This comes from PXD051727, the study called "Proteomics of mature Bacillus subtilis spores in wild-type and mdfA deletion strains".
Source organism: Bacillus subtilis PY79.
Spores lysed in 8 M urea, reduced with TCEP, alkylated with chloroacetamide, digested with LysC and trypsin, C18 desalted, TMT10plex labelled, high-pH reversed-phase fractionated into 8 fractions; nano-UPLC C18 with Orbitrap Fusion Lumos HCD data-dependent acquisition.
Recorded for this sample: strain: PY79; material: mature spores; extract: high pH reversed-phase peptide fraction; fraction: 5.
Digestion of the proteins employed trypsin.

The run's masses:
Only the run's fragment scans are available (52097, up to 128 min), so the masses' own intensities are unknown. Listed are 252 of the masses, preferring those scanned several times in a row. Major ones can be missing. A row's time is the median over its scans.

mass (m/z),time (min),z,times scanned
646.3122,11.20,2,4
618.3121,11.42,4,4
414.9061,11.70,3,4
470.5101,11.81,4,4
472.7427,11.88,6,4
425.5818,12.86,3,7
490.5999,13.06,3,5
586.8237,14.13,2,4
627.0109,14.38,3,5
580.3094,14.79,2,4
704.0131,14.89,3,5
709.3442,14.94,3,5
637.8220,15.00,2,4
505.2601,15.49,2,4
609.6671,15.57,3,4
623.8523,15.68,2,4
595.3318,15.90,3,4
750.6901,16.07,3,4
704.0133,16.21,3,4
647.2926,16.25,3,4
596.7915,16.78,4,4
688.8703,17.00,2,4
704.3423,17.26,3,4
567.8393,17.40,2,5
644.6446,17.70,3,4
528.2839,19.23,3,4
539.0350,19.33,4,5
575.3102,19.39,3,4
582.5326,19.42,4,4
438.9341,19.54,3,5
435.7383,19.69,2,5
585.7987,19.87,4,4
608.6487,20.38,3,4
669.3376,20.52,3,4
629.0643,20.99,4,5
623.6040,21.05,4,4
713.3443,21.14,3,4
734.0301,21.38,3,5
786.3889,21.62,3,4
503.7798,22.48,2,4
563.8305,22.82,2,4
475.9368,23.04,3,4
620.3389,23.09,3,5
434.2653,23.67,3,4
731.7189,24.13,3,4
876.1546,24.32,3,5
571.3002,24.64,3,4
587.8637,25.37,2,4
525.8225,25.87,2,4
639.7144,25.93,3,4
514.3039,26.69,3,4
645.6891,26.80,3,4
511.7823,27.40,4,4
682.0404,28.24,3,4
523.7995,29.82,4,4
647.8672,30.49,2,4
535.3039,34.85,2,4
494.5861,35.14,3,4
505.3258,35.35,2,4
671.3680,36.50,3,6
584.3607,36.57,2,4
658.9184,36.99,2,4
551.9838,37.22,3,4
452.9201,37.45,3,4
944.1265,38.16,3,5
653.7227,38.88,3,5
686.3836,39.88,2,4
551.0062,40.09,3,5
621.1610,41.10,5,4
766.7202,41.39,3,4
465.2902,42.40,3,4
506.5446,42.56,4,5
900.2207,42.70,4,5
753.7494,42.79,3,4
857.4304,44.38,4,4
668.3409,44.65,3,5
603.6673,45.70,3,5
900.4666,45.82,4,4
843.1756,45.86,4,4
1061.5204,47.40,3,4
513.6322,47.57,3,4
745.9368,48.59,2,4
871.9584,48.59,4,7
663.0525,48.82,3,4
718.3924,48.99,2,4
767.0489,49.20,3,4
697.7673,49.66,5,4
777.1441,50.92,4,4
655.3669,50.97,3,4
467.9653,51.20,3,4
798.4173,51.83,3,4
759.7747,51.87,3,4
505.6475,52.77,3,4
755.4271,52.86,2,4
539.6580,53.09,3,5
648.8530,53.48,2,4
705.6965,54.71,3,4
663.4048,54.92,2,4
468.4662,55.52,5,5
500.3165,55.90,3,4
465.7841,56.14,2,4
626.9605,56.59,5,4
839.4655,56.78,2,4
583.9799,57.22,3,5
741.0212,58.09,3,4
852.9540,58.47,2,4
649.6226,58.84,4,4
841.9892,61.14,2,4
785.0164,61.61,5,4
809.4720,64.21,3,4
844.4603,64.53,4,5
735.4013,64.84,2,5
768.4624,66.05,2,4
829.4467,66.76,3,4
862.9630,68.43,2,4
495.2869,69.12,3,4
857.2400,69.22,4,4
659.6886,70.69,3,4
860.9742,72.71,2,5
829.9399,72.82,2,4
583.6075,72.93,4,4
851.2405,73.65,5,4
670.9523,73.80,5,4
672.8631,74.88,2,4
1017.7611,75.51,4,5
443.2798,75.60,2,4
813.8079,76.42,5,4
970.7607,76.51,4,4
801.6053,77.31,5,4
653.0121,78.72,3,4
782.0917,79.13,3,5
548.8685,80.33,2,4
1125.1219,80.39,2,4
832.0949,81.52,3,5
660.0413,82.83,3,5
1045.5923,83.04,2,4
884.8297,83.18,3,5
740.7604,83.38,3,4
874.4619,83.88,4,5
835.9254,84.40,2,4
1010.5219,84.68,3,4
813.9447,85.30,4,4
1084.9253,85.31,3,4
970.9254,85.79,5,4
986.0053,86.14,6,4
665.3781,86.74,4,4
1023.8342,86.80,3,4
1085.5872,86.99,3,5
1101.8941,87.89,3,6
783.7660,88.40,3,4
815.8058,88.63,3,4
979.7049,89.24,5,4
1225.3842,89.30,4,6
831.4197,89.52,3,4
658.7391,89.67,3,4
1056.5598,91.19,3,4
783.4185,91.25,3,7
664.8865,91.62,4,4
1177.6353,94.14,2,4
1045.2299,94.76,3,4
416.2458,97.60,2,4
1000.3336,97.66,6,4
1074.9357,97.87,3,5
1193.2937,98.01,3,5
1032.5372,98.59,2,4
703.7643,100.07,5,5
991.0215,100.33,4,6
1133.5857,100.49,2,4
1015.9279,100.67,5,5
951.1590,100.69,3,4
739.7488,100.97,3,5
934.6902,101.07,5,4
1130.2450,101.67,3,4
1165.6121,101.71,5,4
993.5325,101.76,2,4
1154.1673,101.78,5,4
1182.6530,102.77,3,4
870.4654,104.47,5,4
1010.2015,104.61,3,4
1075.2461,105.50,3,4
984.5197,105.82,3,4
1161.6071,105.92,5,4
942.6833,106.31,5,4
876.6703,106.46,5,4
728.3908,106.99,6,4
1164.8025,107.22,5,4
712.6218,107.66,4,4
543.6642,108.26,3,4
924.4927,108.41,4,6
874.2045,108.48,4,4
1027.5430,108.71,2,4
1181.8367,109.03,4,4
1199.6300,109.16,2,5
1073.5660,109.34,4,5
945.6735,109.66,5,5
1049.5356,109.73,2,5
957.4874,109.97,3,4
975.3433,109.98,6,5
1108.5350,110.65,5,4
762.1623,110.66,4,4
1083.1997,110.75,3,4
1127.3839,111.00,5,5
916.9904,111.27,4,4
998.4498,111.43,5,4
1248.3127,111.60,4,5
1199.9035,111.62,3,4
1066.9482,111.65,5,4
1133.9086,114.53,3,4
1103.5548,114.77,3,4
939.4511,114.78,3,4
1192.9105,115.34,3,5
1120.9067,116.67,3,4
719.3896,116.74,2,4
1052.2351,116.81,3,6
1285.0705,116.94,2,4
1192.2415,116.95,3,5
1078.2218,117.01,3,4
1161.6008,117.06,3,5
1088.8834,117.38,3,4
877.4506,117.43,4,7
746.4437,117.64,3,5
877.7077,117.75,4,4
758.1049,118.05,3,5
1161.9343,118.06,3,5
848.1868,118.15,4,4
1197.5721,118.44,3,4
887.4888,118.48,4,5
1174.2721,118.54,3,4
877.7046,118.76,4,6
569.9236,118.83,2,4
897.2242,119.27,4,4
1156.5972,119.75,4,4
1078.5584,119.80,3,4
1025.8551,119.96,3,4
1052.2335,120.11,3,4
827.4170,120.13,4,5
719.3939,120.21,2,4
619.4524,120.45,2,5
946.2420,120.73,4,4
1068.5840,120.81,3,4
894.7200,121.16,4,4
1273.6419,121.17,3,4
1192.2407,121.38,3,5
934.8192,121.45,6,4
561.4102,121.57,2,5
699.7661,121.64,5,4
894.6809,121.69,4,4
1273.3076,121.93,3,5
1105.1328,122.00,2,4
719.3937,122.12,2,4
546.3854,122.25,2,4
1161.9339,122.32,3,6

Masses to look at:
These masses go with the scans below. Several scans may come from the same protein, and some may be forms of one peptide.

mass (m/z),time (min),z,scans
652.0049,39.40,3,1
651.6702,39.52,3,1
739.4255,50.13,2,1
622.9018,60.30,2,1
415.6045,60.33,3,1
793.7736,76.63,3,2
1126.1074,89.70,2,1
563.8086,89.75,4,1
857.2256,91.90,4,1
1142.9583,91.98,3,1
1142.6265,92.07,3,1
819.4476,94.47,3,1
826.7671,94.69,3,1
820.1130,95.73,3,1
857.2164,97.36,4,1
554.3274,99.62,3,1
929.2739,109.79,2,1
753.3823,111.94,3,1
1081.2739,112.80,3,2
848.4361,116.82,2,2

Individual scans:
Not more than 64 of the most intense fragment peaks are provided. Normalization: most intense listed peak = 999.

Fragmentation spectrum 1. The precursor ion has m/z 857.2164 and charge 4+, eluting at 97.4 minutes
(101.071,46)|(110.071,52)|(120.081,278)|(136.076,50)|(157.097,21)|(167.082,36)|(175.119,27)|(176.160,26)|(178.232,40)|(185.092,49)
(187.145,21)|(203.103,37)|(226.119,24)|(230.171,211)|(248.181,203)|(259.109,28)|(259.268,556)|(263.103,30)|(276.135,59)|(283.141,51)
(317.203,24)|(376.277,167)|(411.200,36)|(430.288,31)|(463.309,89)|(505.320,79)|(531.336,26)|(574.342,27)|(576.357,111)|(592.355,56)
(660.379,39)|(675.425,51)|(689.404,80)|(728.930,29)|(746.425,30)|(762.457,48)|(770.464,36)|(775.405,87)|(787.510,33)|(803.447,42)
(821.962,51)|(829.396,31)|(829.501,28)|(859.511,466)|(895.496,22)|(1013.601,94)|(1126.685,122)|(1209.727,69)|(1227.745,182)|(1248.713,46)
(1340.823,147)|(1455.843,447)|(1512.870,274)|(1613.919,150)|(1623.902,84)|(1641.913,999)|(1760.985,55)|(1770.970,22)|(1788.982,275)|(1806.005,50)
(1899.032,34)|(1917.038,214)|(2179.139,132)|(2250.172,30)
Peaks accounted for:
y1 +K[+229.1629]	376.277
y2 +E	505.320
y3 +A	576.357
y4 +V	675.425
y5 +S	762.457
y6 +P	859.511
b3 +[+229.1629]-EK[+229.1629]A	787.510
b5 +PE	1013.601
b6 +L	1126.685
b7 +T	1227.745
b8 +L	1340.823
b9 +D	1455.843
b10 +G	1512.870
b11 +E	1641.913
b12 +F	1788.982
b13 +Q	1917.038
b15 +FD	2179.139
b16 +A	2250.172
b7-H2O	1209.727
b11-H2O	1623.902
b12-H2O	1770.970
b13-H2O	1899.032
a11	1613.919
a12	1760.985
int(PS-CO)	157.097
int(PS-H2O)	167.082
int(PS)	185.092
int(FD)	263.103
int(FQ)	276.135
immonium Q	101.071
immonium F	120.081
whole tag	230.171
Possible peptides:
1) [+229.1629]-EK[+229.1629]APELTLDGEFQFDAAFVPSVAEK[+229.1629] (0.99)

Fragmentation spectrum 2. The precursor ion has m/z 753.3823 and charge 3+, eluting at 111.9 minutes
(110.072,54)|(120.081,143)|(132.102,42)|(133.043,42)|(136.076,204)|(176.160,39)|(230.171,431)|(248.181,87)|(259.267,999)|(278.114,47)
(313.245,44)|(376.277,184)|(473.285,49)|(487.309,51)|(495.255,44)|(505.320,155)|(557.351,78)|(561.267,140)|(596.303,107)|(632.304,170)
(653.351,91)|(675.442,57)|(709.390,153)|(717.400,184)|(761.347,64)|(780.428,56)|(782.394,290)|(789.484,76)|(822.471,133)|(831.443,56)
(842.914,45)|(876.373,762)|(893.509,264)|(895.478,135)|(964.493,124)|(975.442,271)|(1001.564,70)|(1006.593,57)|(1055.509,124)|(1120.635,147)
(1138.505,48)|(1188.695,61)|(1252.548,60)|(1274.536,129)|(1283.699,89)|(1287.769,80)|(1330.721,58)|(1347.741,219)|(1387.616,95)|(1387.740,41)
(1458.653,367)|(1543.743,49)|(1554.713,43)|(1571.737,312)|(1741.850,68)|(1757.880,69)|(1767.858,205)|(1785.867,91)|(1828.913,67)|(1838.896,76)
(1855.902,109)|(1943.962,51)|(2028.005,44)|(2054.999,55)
Peaks accounted for: nothing assigned
Possible peptides: unidentified

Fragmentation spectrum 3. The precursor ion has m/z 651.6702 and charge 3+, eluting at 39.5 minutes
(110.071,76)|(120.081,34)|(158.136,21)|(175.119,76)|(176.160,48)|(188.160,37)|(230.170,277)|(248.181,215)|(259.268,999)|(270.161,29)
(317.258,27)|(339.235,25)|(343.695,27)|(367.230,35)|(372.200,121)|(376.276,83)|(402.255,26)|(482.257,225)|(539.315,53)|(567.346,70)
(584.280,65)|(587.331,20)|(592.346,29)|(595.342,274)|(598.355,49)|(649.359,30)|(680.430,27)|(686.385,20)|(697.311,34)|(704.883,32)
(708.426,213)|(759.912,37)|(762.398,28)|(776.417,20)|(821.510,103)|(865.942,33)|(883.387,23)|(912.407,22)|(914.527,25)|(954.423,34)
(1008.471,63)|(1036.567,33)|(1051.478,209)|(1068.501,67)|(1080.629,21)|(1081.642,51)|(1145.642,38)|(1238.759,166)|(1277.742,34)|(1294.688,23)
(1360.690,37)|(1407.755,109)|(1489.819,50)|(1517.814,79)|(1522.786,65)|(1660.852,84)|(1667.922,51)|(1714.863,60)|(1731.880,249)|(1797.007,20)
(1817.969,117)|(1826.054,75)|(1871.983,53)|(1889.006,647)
Peaks accounted for:
y1 +R	175.119
b1 +[+229.1629]-H	367.230
b2 +D	482.257
b3 +L	595.342
b4 +L	708.426
b5 +L	821.510
b11	1517.814
y3-CH4SO	372.200
y5-CH4SO	584.280
y9-CH4SO	1068.501
y12-CH4SO	1407.755
y13-CH4SO	1522.786
b5-H2O^2	402.255
a1	339.235
a3	567.346
a4	680.430
a11	1489.819
immonium H	110.071
whole tag	230.170
Possible peptides:
1) [+229.1629]-HDLLLPAC[+57.0215]RPDM[+15.9949]NR (0.99)

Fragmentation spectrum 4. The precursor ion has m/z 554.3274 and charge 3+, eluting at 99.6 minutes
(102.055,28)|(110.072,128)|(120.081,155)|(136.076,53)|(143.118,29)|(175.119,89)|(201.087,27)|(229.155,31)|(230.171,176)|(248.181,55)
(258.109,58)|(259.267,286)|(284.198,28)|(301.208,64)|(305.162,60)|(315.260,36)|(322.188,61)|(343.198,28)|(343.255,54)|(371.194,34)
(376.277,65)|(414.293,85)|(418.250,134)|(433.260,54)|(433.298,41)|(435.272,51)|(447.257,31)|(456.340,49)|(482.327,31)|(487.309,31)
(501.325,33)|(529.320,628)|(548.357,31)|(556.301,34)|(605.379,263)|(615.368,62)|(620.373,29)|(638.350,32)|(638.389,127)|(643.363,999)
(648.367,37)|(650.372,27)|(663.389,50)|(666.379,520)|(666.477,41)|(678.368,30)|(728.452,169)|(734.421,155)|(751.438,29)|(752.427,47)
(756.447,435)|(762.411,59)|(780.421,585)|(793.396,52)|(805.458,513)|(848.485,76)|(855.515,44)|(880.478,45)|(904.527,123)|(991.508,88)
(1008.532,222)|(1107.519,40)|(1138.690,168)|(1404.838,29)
Peaks accounted for:
y1 +R	175.119
y2 +F	322.188
y3 +L	435.272
y4 +L	548.357
y5 +G	605.379
y6 +E	734.421
y7 +A	805.458
y8 +V	904.527
b1 +[+229.1629]-A	301.208
b2 +L	414.293
b3 +D	529.320
b4 +N	643.363
b5 +L	756.447
b6 +V	855.515
y2-NH3	305.162
y3-NH3	418.250
a3	501.325
a4	615.368
a5	728.452
int(AE)	201.087
int(AEG)	258.109
int(LVA)	284.198
int(AEGL)	371.194
immonium E	102.055
immonium F	120.081
whole tag	230.171
Possible peptides:
1) [+229.1629]-ALDNLVAEGLLFR via the M+1 peak (0.99)

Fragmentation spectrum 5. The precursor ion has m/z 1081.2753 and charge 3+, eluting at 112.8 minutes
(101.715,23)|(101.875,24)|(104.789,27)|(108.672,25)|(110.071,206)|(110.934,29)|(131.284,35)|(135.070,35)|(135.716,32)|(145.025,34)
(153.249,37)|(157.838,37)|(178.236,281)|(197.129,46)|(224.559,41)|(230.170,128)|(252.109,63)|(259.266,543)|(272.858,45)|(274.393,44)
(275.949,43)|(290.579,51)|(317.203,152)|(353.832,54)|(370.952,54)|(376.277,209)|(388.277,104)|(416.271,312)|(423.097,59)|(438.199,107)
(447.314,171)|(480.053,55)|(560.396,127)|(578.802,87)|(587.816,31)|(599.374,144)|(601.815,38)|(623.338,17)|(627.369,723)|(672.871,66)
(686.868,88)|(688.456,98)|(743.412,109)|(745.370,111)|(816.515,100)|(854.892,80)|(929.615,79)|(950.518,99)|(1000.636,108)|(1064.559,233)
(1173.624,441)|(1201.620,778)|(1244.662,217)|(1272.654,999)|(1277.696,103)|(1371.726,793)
Peaks accounted for:
y1 +K[+229.1629]	376.277
y2 +A	447.314
y3 +L	560.396
y4 +Q	688.456
y5 +Q	816.515
y7 +AL	1000.636
b1 +[+229.1629]-S	317.203
b2 +V	416.271
b4 +PN	627.369
b7 +PPE	950.518
b8 +N	1064.559
b9 +H	1201.620
b10 +A	1272.654
b11 +V	1371.726
b22^2	1277.696
y9-NH3^2	599.374
a2	388.277
a9	1173.624
a10	1244.662
int(VP)	197.129
int(NH)	252.109
int(NPPE)	438.199
immonium H	110.071
whole tag	230.170
Possible peptides:
1) [+229.1629]-SVPNPPENHAVILVDDTLTALQQLAK[+229.1629] (0.99)

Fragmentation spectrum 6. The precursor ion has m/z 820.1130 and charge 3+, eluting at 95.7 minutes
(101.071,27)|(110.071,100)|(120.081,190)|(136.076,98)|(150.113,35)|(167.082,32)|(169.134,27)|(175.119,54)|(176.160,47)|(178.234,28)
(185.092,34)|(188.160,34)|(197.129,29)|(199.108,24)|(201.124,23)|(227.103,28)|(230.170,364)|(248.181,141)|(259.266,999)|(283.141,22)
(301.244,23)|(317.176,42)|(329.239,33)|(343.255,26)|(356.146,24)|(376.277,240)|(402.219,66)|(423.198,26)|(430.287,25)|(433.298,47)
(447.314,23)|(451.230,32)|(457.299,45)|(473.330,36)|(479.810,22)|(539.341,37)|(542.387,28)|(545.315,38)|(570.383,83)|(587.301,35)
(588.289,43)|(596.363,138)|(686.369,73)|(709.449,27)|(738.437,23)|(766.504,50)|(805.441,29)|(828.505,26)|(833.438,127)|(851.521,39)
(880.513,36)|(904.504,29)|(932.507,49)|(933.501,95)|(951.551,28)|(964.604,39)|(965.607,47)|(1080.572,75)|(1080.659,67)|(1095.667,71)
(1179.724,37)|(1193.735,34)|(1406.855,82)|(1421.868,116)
Peaks accounted for:
y1 +K[+229.1629]	376.277
y2 +Y	539.341
y3 +G	596.363
y4 +I	709.449
y6 +GN	880.513
y7 +A	951.551
b2 +[+229.1629]-GD	402.219
b4 +AN	587.301
b5 +V	686.369
b6 +F	833.438
b7 +V	932.507
a6	805.441
immonium F	120.081
immonium Y	136.076
whole tag	230.170
Possible peptides:
1) [+229.1629]-GDANVFVFPSLEAGNIGYK[+229.1629] via the M+2 peak (0.99)

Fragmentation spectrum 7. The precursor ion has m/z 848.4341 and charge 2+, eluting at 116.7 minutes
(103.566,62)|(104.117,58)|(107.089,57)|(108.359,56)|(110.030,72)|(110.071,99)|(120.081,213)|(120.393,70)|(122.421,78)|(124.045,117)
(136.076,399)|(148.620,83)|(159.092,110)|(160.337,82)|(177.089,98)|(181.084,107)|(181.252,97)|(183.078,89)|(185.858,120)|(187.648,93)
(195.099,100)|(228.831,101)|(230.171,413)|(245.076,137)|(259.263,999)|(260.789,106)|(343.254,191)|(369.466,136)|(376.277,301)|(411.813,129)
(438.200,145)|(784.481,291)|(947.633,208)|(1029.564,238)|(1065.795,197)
Peaks accounted for: nothing assigned
Possible peptides: unidentified

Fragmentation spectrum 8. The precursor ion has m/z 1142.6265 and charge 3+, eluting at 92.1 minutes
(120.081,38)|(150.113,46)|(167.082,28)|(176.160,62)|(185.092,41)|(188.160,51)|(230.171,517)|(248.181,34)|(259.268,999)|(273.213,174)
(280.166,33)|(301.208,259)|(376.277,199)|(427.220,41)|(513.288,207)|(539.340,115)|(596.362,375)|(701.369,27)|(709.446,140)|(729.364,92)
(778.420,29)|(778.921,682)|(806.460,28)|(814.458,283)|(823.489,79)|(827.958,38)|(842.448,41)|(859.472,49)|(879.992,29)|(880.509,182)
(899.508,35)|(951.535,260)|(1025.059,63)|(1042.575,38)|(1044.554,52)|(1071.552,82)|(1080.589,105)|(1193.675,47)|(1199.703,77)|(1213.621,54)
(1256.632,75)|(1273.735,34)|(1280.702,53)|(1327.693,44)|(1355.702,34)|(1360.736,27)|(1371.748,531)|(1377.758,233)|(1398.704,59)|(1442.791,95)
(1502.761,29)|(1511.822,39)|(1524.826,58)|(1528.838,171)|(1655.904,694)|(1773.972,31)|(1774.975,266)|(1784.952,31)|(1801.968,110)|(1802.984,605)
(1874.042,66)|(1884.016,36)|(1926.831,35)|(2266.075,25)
Peaks accounted for:
y1 +K[+229.1629]	376.277
y2 +Y	539.340
y3 +G	596.362
y4 +I	709.446
y5 +N	823.489
y6 +G	880.509
y8 +EA	1080.589
y9 +L	1193.675
y10 +S	1280.702
y11 +P	1377.758
y12 +F	1524.826
b1 +[+229.1629]-A	301.208
b3 +PD	513.288
b5 +SE	729.364
b6 +I	842.448
b7 +K[+229.1629]	1199.703
b9 +GD	1371.748
b10 +A	1442.791
b11^2 +N	778.921
b12 +V	1655.904
b13 +F	1802.984
b15^2 +VF	1025.059
y5-NH3	806.460
y11-NH3	1360.736
b13-H2O	1784.952
b14-H2O	1884.016
a1	273.213
a5	701.369
a6	814.458
a13	1774.975
int(PS-H2O)	167.082
int(PS)	185.092
int(PSLE)	427.220
int(PDSEIK[+229.1629])	899.508
immonium F	120.081
whole tag	230.171
Possible peptides:
1) [+229.1629]-APDSEIK[+229.1629]GDANVFVFPSLEAGNIGYK[+229.1629] (0.99)

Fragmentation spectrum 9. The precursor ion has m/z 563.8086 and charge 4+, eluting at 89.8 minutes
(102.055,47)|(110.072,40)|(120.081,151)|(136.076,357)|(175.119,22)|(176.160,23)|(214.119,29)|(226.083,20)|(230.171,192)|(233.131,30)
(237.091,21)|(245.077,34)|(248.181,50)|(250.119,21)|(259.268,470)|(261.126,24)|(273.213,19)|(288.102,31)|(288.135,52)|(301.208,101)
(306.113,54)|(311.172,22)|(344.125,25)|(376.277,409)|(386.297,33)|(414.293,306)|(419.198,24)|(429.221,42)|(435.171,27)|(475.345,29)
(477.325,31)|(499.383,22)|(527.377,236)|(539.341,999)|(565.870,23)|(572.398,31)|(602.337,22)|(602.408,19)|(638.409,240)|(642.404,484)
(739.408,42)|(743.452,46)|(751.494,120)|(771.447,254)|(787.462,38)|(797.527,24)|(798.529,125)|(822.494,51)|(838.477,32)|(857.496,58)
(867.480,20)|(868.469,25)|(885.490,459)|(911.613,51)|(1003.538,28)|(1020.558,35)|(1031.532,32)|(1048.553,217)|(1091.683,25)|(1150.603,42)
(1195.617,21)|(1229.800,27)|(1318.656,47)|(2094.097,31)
Peaks accounted for:
y1 +K[+229.1629]	376.277
y2 +Y	539.341
y3 +V	638.409
y4 +L	751.494
y8^2	602.337
b1 +[+229.1629]-A	301.208
b2 +L	414.293
b3 +L	527.377
b4 +D	642.404
b5 +E	771.447
b6 +N	885.490
b7 +Y	1048.553
b8 +F	1195.617
b6-H2O	867.480
b6-NH3	868.469
b7-NH3	1031.532
a1	273.213
a2	386.297
a3	499.383
a5	743.452
a6	857.496
a7	1020.558
int(M[+15.9949]L-CO)	233.131
int(DE)	245.077
int(M[+15.9949]L)	261.126
int(GTM[+15.9949]-H2O)	288.102
int(GTM[+15.9949])	306.113
int(GTM[+15.9949]L)	419.198
immonium E	102.055
immonium F	120.081
immonium Y	136.076
whole tag	230.171
Possible peptides:
1) [+229.1629]-ALLDENYFGTM[+15.9949]LVYK[+229.1629] via the M+1 peak (0.99)

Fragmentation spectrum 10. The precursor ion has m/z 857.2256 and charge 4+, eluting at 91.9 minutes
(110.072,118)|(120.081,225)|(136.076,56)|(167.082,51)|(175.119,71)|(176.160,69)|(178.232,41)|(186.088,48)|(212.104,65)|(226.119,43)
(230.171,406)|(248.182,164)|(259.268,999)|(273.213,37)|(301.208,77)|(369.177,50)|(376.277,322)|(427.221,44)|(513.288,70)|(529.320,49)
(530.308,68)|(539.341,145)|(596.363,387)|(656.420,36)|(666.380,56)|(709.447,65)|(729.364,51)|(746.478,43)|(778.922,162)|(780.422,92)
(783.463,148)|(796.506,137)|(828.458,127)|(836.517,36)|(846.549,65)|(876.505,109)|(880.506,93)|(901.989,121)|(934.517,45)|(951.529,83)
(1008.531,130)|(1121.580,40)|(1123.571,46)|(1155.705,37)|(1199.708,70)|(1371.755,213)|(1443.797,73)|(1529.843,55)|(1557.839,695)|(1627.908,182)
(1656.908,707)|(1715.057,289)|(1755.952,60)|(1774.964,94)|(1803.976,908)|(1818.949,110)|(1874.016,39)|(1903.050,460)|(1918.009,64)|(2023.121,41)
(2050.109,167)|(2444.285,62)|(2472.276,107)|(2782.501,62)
The same neutral mass as scan 8, at another charge and at about the same time. The peaks in common include scan 8's b7, b9, b11^2, y1, y2, y3, y4 and y6.
Peaks accounted for:
y1 +K[+229.1629]	376.277
y2 +Y	539.341
y3 +G	596.363
y4 +I	709.447
y6 +GN	880.506
b1 +[+229.1629]-A	301.208
b3 +PD	513.288
b5 +SE	729.364
b7 +IK[+229.1629]	1199.708
b9 +GD	1371.755
b11^2 +AN	778.922
b12^2 +V	828.458
b13^2 +F	901.989
y7-NH3	934.517
a1	273.213
int(PSLE)	427.221
immonium F	120.081
immonium Y	136.076
whole tag	230.171
Possible peptides:
1) [+229.1629]-APDSEIK[+229.1629]GDANVFVFPSLEAGNIGYK[+229.1629] (0.90)

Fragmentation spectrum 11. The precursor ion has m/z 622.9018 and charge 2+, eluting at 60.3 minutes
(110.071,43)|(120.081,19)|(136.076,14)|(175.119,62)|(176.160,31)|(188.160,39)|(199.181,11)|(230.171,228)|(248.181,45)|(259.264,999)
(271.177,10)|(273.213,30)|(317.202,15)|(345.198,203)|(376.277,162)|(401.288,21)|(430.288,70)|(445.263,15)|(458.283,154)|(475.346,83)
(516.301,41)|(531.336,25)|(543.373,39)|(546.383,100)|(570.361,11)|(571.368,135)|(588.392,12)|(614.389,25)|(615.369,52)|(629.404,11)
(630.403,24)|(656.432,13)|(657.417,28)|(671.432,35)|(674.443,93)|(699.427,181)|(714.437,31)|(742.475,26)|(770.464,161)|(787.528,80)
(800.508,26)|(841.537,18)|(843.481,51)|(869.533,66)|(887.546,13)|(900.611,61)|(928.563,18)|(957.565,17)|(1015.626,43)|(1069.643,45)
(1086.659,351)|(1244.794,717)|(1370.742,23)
Peaks accounted for:
y1 +K[+229.1629]	376.277
y2 +V	475.346
y3 +A	546.383
y4 +Q	674.443
y5 +L	787.528
y6 +L	900.611
b1 +[+229.1629]-D	345.198
b2 +L	458.283
b3 +L	571.368
b4 +Q	699.427
b5 +A	770.464
b6 +V	869.533
y4-H2O	656.432
y4-NH3	657.417
a1	317.202
a2	430.288
a3	543.373
a4	671.432
a6	841.537
parent-NH3^2	614.389
whole tag	230.171
Possible peptides:
1) [+229.1629]-DLLQAVK[+229.1629] (0.99)

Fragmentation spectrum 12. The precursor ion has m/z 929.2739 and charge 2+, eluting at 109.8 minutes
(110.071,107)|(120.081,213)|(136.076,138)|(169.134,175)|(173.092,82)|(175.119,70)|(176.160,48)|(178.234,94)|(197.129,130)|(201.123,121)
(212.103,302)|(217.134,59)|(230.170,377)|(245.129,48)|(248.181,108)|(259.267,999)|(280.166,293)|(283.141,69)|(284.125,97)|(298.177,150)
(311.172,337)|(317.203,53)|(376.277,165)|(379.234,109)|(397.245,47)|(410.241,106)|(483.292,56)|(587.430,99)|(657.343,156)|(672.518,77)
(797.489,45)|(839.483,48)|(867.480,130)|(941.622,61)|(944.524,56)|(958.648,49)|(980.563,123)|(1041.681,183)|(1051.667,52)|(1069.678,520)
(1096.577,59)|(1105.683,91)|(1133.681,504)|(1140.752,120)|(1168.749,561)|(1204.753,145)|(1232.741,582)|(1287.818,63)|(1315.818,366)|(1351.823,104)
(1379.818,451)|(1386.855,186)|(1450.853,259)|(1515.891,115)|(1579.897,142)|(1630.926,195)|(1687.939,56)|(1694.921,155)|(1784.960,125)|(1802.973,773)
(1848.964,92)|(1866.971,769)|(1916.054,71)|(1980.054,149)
Peaks accounted for: nothing assigned
Possible peptides: unassigned

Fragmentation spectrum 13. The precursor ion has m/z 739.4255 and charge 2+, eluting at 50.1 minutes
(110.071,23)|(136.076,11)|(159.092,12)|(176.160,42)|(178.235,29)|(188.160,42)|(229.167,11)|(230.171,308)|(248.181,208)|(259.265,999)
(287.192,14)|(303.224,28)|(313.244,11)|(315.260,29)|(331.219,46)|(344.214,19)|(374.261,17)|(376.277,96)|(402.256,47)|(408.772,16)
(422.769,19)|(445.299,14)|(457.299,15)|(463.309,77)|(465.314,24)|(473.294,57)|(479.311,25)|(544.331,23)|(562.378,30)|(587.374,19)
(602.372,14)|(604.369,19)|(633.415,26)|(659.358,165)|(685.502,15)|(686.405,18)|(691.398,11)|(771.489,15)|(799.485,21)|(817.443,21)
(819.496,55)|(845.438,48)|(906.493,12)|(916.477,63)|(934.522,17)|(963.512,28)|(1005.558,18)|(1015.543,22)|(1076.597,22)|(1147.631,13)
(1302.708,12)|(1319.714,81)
Peaks accounted for:
y1 +K[+229.1629]	376.277
y2 +S	463.309
y3 +V	562.378
y4 +A	633.415
y5 +W	819.496
y6 +D	934.522
y7 +A	1005.558
y8 +A	1076.597
y9 +A	1147.631
b1 +[+229.1629]-T	331.219
b2 +A	402.256
b3 +A	473.294
b4 +A	544.331
b5 +D	659.358
b6 +W	845.438
b7 +A	916.477
b8 +V	1015.543
a1	303.224
a2	374.261
a3	445.299
a6	817.443
immonium W	159.092
whole tag	230.171
Possible peptides:
1) [+229.1629]-TAAADWAVSK[+229.1629] (0.99)

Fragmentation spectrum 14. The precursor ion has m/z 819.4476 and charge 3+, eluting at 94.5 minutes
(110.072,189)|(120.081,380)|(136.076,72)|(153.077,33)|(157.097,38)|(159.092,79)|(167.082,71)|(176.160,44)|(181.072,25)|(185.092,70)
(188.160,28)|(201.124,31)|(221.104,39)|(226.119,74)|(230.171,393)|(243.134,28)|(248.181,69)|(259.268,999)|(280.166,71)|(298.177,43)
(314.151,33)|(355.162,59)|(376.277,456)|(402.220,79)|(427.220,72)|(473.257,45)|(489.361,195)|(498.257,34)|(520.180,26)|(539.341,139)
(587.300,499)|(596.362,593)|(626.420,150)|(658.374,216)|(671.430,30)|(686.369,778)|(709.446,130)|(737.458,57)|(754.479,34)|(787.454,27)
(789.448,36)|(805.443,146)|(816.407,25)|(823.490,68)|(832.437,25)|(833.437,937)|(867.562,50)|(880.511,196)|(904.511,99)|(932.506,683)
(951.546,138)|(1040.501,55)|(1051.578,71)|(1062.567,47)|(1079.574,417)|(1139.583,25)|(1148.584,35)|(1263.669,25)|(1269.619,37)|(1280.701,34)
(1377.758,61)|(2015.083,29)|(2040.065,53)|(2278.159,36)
Against scan 8, this peptide measures about 969.54 Da lighter. The peaks in common include that scan's y1, y2, y3, y4, y5, y6, y10 and y11. Shifted by that mass: scan 8's b9 to 402.220 (b2 here), b10 to 473.257 (b3 here), b12 to 686.369 (b5 here), b13 to 833.437 (b6 here).
Peaks accounted for:
y1 +K[+229.1629]	376.277
y2 +Y	539.341
y3 +G	596.362
y4 +I	709.446
y5 +N	823.490
y6 +G	880.511
y7 +A	951.546
y10 +SLE	1280.701
y11 +P	1377.758
b2 +[+229.1629]-GD	402.220
b3 +A	473.257
b4 +N	587.300
b5 +V	686.369
b6 +F	833.437
b7 +V	932.506
b8 +F	1079.574
b10 +PS	1263.669
b6-NH3	816.407
a5	658.374
a6	805.443
a7	904.511
a8	1051.578
int(PS-CO)	157.097
int(PS-H2O)	167.082
int(PS)	185.092
int(SL)	201.124
int(LE)	243.134
int(PSL-H2O)	280.166
int(PSL)	298.177
int(PSLE)	427.220
int(PSLEA)	498.257
immonium F	120.081
immonium Y	136.076
whole tag	230.171
Possible peptides:
1) [+229.1629]-GDANVFVFPSLEAGNIGYK[+229.1629] (0.99)

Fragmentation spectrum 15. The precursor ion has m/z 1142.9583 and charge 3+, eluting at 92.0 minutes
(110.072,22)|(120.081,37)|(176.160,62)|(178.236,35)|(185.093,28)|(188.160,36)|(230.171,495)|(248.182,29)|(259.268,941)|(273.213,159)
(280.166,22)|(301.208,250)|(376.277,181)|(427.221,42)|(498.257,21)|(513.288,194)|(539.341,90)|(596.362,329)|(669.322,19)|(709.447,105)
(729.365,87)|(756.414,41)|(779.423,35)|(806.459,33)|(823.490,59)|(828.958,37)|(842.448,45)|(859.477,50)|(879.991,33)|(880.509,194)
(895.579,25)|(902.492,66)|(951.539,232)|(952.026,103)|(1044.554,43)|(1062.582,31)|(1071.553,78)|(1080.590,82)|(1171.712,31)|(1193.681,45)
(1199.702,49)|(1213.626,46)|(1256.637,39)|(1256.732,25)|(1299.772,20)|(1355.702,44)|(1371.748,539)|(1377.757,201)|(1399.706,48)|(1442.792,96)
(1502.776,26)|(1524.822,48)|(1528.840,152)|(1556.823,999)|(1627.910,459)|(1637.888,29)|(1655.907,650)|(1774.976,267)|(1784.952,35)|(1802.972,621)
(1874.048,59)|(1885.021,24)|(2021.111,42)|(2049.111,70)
Peaks accounted for:
y1 +K[+229.1629]	376.277
y2 +Y	539.341
y3 +G	596.362
y4 +I	709.447
y5 +N	823.490
y6 +G	880.509
y8 +EA	1080.590
y9 +L	1193.681
y11 +PS	1377.757
y12 +F	1524.822
b1 +[+229.1629]-A	301.208
b3 +PD	513.288
b5 +SE	729.365
b6 +I	842.448
b7 +K[+229.1629]	1199.702
b8 +G	1256.732
b9 +D	1371.748
b10 +A	1442.792
b11 +N	1556.823
b12 +V	1655.907
b13 +F	1802.972
b15 +VF	2049.111
y5-NH3	806.459
y8-H2O	1062.582
b12-H2O	1637.888
b13-H2O	1784.952
b14-NH3	1885.021
a1	273.213
a7	1171.712
a11	1528.840
a12	1627.910
a13	1774.976
a15	2021.111
int(PS)	185.093
int(PSLE)	427.221
int(PSLEA)	498.257
immonium F	120.081
whole tag	230.171
Possible peptides:
1) [+229.1629]-APDSEIK[+229.1629]GDANVFVFPSLEAGNIGYK[+229.1629] via the M+1 peak (0.99)

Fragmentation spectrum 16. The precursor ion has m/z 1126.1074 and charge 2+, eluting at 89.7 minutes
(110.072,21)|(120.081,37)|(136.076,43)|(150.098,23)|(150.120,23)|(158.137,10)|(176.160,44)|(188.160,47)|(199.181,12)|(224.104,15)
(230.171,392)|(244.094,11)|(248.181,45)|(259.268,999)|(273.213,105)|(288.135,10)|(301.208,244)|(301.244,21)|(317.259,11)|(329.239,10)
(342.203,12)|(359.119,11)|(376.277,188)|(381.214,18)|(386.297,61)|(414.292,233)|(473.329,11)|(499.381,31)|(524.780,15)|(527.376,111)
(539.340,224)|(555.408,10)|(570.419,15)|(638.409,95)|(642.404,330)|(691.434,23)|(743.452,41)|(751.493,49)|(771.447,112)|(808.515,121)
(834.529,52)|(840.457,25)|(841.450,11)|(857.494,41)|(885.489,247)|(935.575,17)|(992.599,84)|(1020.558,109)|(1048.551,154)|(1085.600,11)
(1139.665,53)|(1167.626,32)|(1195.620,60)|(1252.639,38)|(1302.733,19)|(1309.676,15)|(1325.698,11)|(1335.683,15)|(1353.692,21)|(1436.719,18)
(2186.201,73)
Peaks accounted for:
y1 +K[+229.1629]	376.277
y2 +Y	539.340
y3 +V	638.409
y4 +L	751.493
b1 +[+229.1629]-A	301.208
b2 +L	414.292
b3 +L	527.376
b4 +D	642.404
b5 +E	771.447
b6 +N	885.489
b7 +Y	1048.551
b8 +F	1195.620
b9 +G	1252.639
b10 +T	1353.692
y5-CH4SO	834.529
y6-CH4SO	935.575
y7-CH4SO	992.599
y8-CH4SO	1139.665
y9-CH4SO	1302.733
b10-H2O	1335.683
a1	273.213
a2	386.297
a3	499.381
a5	743.452
a6	857.494
a7	1020.558
a8	1167.626
a10	1325.698
int(EN)	244.094
int(LLD)	342.203
int(DEN)	359.119
immonium F	120.081
immonium Y	136.076
whole tag	230.171
Possible peptides:
1) [+229.1629]-ALLDENYFGTM[+15.9949]LVYK[+229.1629] (0.99)

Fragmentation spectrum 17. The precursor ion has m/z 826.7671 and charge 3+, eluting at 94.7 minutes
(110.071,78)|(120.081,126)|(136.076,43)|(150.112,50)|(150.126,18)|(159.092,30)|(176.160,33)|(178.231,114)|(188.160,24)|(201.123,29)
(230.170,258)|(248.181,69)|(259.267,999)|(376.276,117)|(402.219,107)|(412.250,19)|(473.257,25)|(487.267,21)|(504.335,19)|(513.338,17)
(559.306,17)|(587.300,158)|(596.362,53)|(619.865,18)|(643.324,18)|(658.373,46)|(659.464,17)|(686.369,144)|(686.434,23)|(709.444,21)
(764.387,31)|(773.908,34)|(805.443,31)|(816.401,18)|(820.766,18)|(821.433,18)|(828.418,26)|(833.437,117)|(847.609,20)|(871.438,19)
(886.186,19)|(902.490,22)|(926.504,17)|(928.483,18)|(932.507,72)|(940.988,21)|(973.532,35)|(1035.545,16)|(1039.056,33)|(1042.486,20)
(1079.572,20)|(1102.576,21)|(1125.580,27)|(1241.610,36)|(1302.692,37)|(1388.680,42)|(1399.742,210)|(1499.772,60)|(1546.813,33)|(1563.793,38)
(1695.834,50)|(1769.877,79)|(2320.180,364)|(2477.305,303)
Peaks accounted for: nothing assigned
Possible peptides: unknown

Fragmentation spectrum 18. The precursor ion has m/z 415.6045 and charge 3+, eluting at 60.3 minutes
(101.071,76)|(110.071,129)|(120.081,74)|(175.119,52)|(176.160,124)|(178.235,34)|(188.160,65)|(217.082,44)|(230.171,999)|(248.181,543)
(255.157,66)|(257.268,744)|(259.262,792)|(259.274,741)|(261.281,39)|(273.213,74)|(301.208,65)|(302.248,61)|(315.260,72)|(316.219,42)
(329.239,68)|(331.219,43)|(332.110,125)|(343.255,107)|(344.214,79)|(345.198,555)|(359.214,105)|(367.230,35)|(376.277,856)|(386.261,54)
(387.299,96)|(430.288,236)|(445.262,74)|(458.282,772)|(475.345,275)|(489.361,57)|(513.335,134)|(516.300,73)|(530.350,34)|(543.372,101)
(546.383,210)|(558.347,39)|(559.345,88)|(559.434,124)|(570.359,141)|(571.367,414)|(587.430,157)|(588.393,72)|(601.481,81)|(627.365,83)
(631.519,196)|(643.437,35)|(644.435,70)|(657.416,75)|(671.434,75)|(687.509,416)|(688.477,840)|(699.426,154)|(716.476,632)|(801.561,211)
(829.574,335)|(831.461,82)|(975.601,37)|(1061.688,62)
Same neutral mass as scan 11, in a different charge state and at about the same time. Recurring here: that scan's b1, b2, b3, b4, y1, y2 and y3.
Peaks accounted for:
y1 +K[+229.1629]	376.277
y2 +V	475.345
y3 +A	546.383
b1 +[+229.1629]-D	345.198
b2 +L	458.282
b3 +L	571.367
b4 +Q	699.426
y4-NH3	657.416
a2	430.288
a3	543.372
a4	671.434
immonium Q	101.071
whole tag	230.171
Possible peptides:
1) [+229.1629]-DLLQAVK[+229.1629] (0.99)

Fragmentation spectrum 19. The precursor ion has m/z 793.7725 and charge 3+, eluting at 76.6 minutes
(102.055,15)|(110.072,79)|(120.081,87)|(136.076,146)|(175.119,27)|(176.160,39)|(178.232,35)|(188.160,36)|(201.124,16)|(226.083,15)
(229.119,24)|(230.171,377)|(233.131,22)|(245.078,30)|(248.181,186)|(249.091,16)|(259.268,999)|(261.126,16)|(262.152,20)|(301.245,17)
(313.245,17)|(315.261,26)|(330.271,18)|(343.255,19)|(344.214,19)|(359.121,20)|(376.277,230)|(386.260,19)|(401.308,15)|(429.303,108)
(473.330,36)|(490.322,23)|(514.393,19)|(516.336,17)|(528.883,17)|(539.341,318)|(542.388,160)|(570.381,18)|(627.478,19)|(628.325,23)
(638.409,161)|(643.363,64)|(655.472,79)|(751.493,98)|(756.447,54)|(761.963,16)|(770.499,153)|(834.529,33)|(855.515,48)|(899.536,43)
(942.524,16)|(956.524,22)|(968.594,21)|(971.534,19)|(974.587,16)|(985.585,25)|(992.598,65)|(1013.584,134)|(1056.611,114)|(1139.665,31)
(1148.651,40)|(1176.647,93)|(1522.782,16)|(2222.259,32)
Relative to scan 16, the neutral mass is about 128.10 Da heavier. The peaks in common include that scan's y1, y2, y3 and y4. Shifted by that mass: scan 16's b1 to 429.303 (b2 here), b2 to 542.388 (b3 here), b3 to 655.472 (b4 here), b4 to 770.499 (b5 here), b5 to 899.536 (b6 here).
Peaks accounted for:
y1 +K[+229.1629]	376.277
y2 +Y	539.341
y3 +V	638.409
y4 +L	751.493
b2 +K[+229.1629]A	429.303
b3 +L	542.388
b4 +L	655.472
b5 +D	770.499
b6 +E	899.536
b7 +N	1013.584
b8 +Y	1176.647
y5-CH4SO	834.529
y7-CH4SO	992.598
y8-CH4SO	1139.665
a1	330.271
a2	401.308
a3	514.393
a4	627.478
a7	985.585
a8	1148.651
int(LD-CO)	201.124
int(LD)	229.119
int(M[+15.9949]L-CO)	233.131
int(DE)	245.078
int(TM[+15.9949])	249.091
int(M[+15.9949]L)	261.126
int(DEN)	359.121
immonium E	102.055
immonium F	120.081
immonium Y	136.076
whole tag	230.171
Possible peptides:
1) K[+229.1629]ALLDENYFGTM[+15.9949]LVYK[+229.1629] (0.98)

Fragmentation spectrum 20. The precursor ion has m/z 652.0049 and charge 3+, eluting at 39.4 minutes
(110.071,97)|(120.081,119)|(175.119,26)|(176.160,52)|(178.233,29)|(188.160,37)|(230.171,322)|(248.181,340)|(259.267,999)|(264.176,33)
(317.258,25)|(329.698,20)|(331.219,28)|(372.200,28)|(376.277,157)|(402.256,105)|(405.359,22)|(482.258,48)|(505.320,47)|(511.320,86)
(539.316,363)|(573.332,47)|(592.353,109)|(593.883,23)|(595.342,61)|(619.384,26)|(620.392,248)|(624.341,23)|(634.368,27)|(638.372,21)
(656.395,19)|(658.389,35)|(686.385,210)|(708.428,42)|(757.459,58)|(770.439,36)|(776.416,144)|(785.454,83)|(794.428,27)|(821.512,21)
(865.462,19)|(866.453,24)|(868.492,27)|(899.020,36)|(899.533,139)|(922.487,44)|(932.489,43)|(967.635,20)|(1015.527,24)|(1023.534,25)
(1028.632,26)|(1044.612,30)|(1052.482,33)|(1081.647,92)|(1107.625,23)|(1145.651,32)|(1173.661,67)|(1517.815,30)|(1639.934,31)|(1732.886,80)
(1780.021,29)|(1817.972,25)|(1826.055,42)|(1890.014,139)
Peaks accounted for:
y1 +R	175.119
b2 +[+229.1629]-HD	482.258
b3 +L	595.342
b4 +L	708.428
b5 +L	821.512
b11	1517.815
y3-CH4SO	372.200
b5-H2O^2	402.256
immonium H	110.071
whole tag	230.171
Possible peptides:
1) [+229.1629]-HDLLLPAC[+57.0215]RPDM[+15.9949]NR via the M+1 peak (0.60)

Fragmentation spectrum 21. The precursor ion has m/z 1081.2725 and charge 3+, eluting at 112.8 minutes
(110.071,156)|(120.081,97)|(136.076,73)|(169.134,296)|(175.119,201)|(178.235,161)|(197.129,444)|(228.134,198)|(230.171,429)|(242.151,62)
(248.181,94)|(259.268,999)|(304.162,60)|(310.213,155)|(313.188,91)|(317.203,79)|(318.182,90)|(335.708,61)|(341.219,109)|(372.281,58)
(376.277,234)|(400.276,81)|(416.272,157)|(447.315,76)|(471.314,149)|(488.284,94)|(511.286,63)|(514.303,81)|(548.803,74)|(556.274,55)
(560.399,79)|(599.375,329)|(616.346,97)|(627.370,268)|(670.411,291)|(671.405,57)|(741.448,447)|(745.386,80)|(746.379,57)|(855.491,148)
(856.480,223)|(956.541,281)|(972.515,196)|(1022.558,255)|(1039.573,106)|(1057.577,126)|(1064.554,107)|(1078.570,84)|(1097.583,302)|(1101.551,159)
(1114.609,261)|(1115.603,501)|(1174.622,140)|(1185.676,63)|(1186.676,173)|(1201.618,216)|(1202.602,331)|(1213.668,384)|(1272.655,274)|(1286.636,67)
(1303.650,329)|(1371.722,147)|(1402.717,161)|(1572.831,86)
The same precursor as scan 5 and at about the same time. Recurring here: that scan's b4, b8, b9, b10, b11, y1, y2 and y3.
Peaks accounted for:
y1 +K[+229.1629]	376.277
y2 +A	447.315
y3 +L	560.399
b1 +[+229.1629]-S	317.203
b2 +V	416.272
b4 +PN	627.370
b8	1064.554
b9 +H	1201.618
b10 +A	1272.655
b11 +V	1371.722
b21^2	1213.668
y9-NH3^2	599.375
int(ALQ)	313.188
immonium H	110.071
whole tag	230.171
Possible peptides:
1) [+229.1629]-SVPNPPENHAVILVDDTLTALQQLAK[+229.1629] (0.90)

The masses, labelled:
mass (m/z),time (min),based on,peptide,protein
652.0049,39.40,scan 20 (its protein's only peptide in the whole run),[+229.1629]-HDLLLPAC[+57.0215]RPDM[+15.9949]NR via the M+1 peak (uncertain),"ycgI, if the peptide is right (rests on one peptide)"
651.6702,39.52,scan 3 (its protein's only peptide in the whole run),[+229.1629]-HDLLLPAC[+57.0215]RPDM[+15.9949]NR,ycgI (rests on one peptide)
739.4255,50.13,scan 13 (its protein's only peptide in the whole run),[+229.1629]-TAAADWAVSK[+229.1629],yycO (rests on one peptide)
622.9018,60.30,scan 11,[+229.1629]-DLLQAVK[+229.1629],murF
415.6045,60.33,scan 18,[+229.1629]-DLLQAVK[+229.1629],murF
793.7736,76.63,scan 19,K[+229.1629]ALLDENYFGTM[+15.9949]LVYK[+229.1629],pta
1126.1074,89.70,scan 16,[+229.1629]-ALLDENYFGTM[+15.9949]LVYK[+229.1629],pta
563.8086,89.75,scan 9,[+229.1629]-ALLDENYFGTM[+15.9949]LVYK[+229.1629] via the M+1 peak,pta
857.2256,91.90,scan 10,[+229.1629]-APDSEIK[+229.1629]GDANVFVFPSLEAGNIGYK[+229.1629],pta
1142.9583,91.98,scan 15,[+229.1629]-APDSEIK[+229.1629]GDANVFVFPSLEAGNIGYK[+229.1629] via the M+1 peak,pta
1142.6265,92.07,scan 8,[+229.1629]-APDSEIK[+229.1629]GDANVFVFPSLEAGNIGYK[+229.1629],pta
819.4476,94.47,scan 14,[+229.1629]-GDANVFVFPSLEAGNIGYK[+229.1629],pta
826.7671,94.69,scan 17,unassigned,-
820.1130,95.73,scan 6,[+229.1629]-GDANVFVFPSLEAGNIGYK[+229.1629] via the M+2 peak,pta
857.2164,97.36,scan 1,[+229.1629]-EK[+229.1629]APELTLDGEFQFDAAFVPSVAEK[+229.1629],pta
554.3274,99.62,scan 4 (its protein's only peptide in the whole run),[+229.1629]-ALDNLVAEGLLFR via the M+1 peak,gmuR (rests on one peptide)
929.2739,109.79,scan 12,unassigned,-
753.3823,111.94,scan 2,unassigned,-
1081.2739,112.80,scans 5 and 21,[+229.1629]-SVPNPPENHAVILVDDTLTALQQLAK[+229.1629],murF
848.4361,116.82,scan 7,unassigned,-

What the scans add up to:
- Scans 1, 6, 8, 9, 10, 14, 15, 16 and 19: 5 peptides of Phosphate acetyltransferase (pta, P39646). These scans cover residues 100-115, 226-250 and 252-277 of its 323 residues.
- Scans 5, 11, 18 and 21: 2 peptides of UDP-N-acetylmuramoyl-tripeptide--D-alanyl-D-alanine ligase (murF, P96613). These scans cover residues 73-98 and 419-425 of its 457 residues.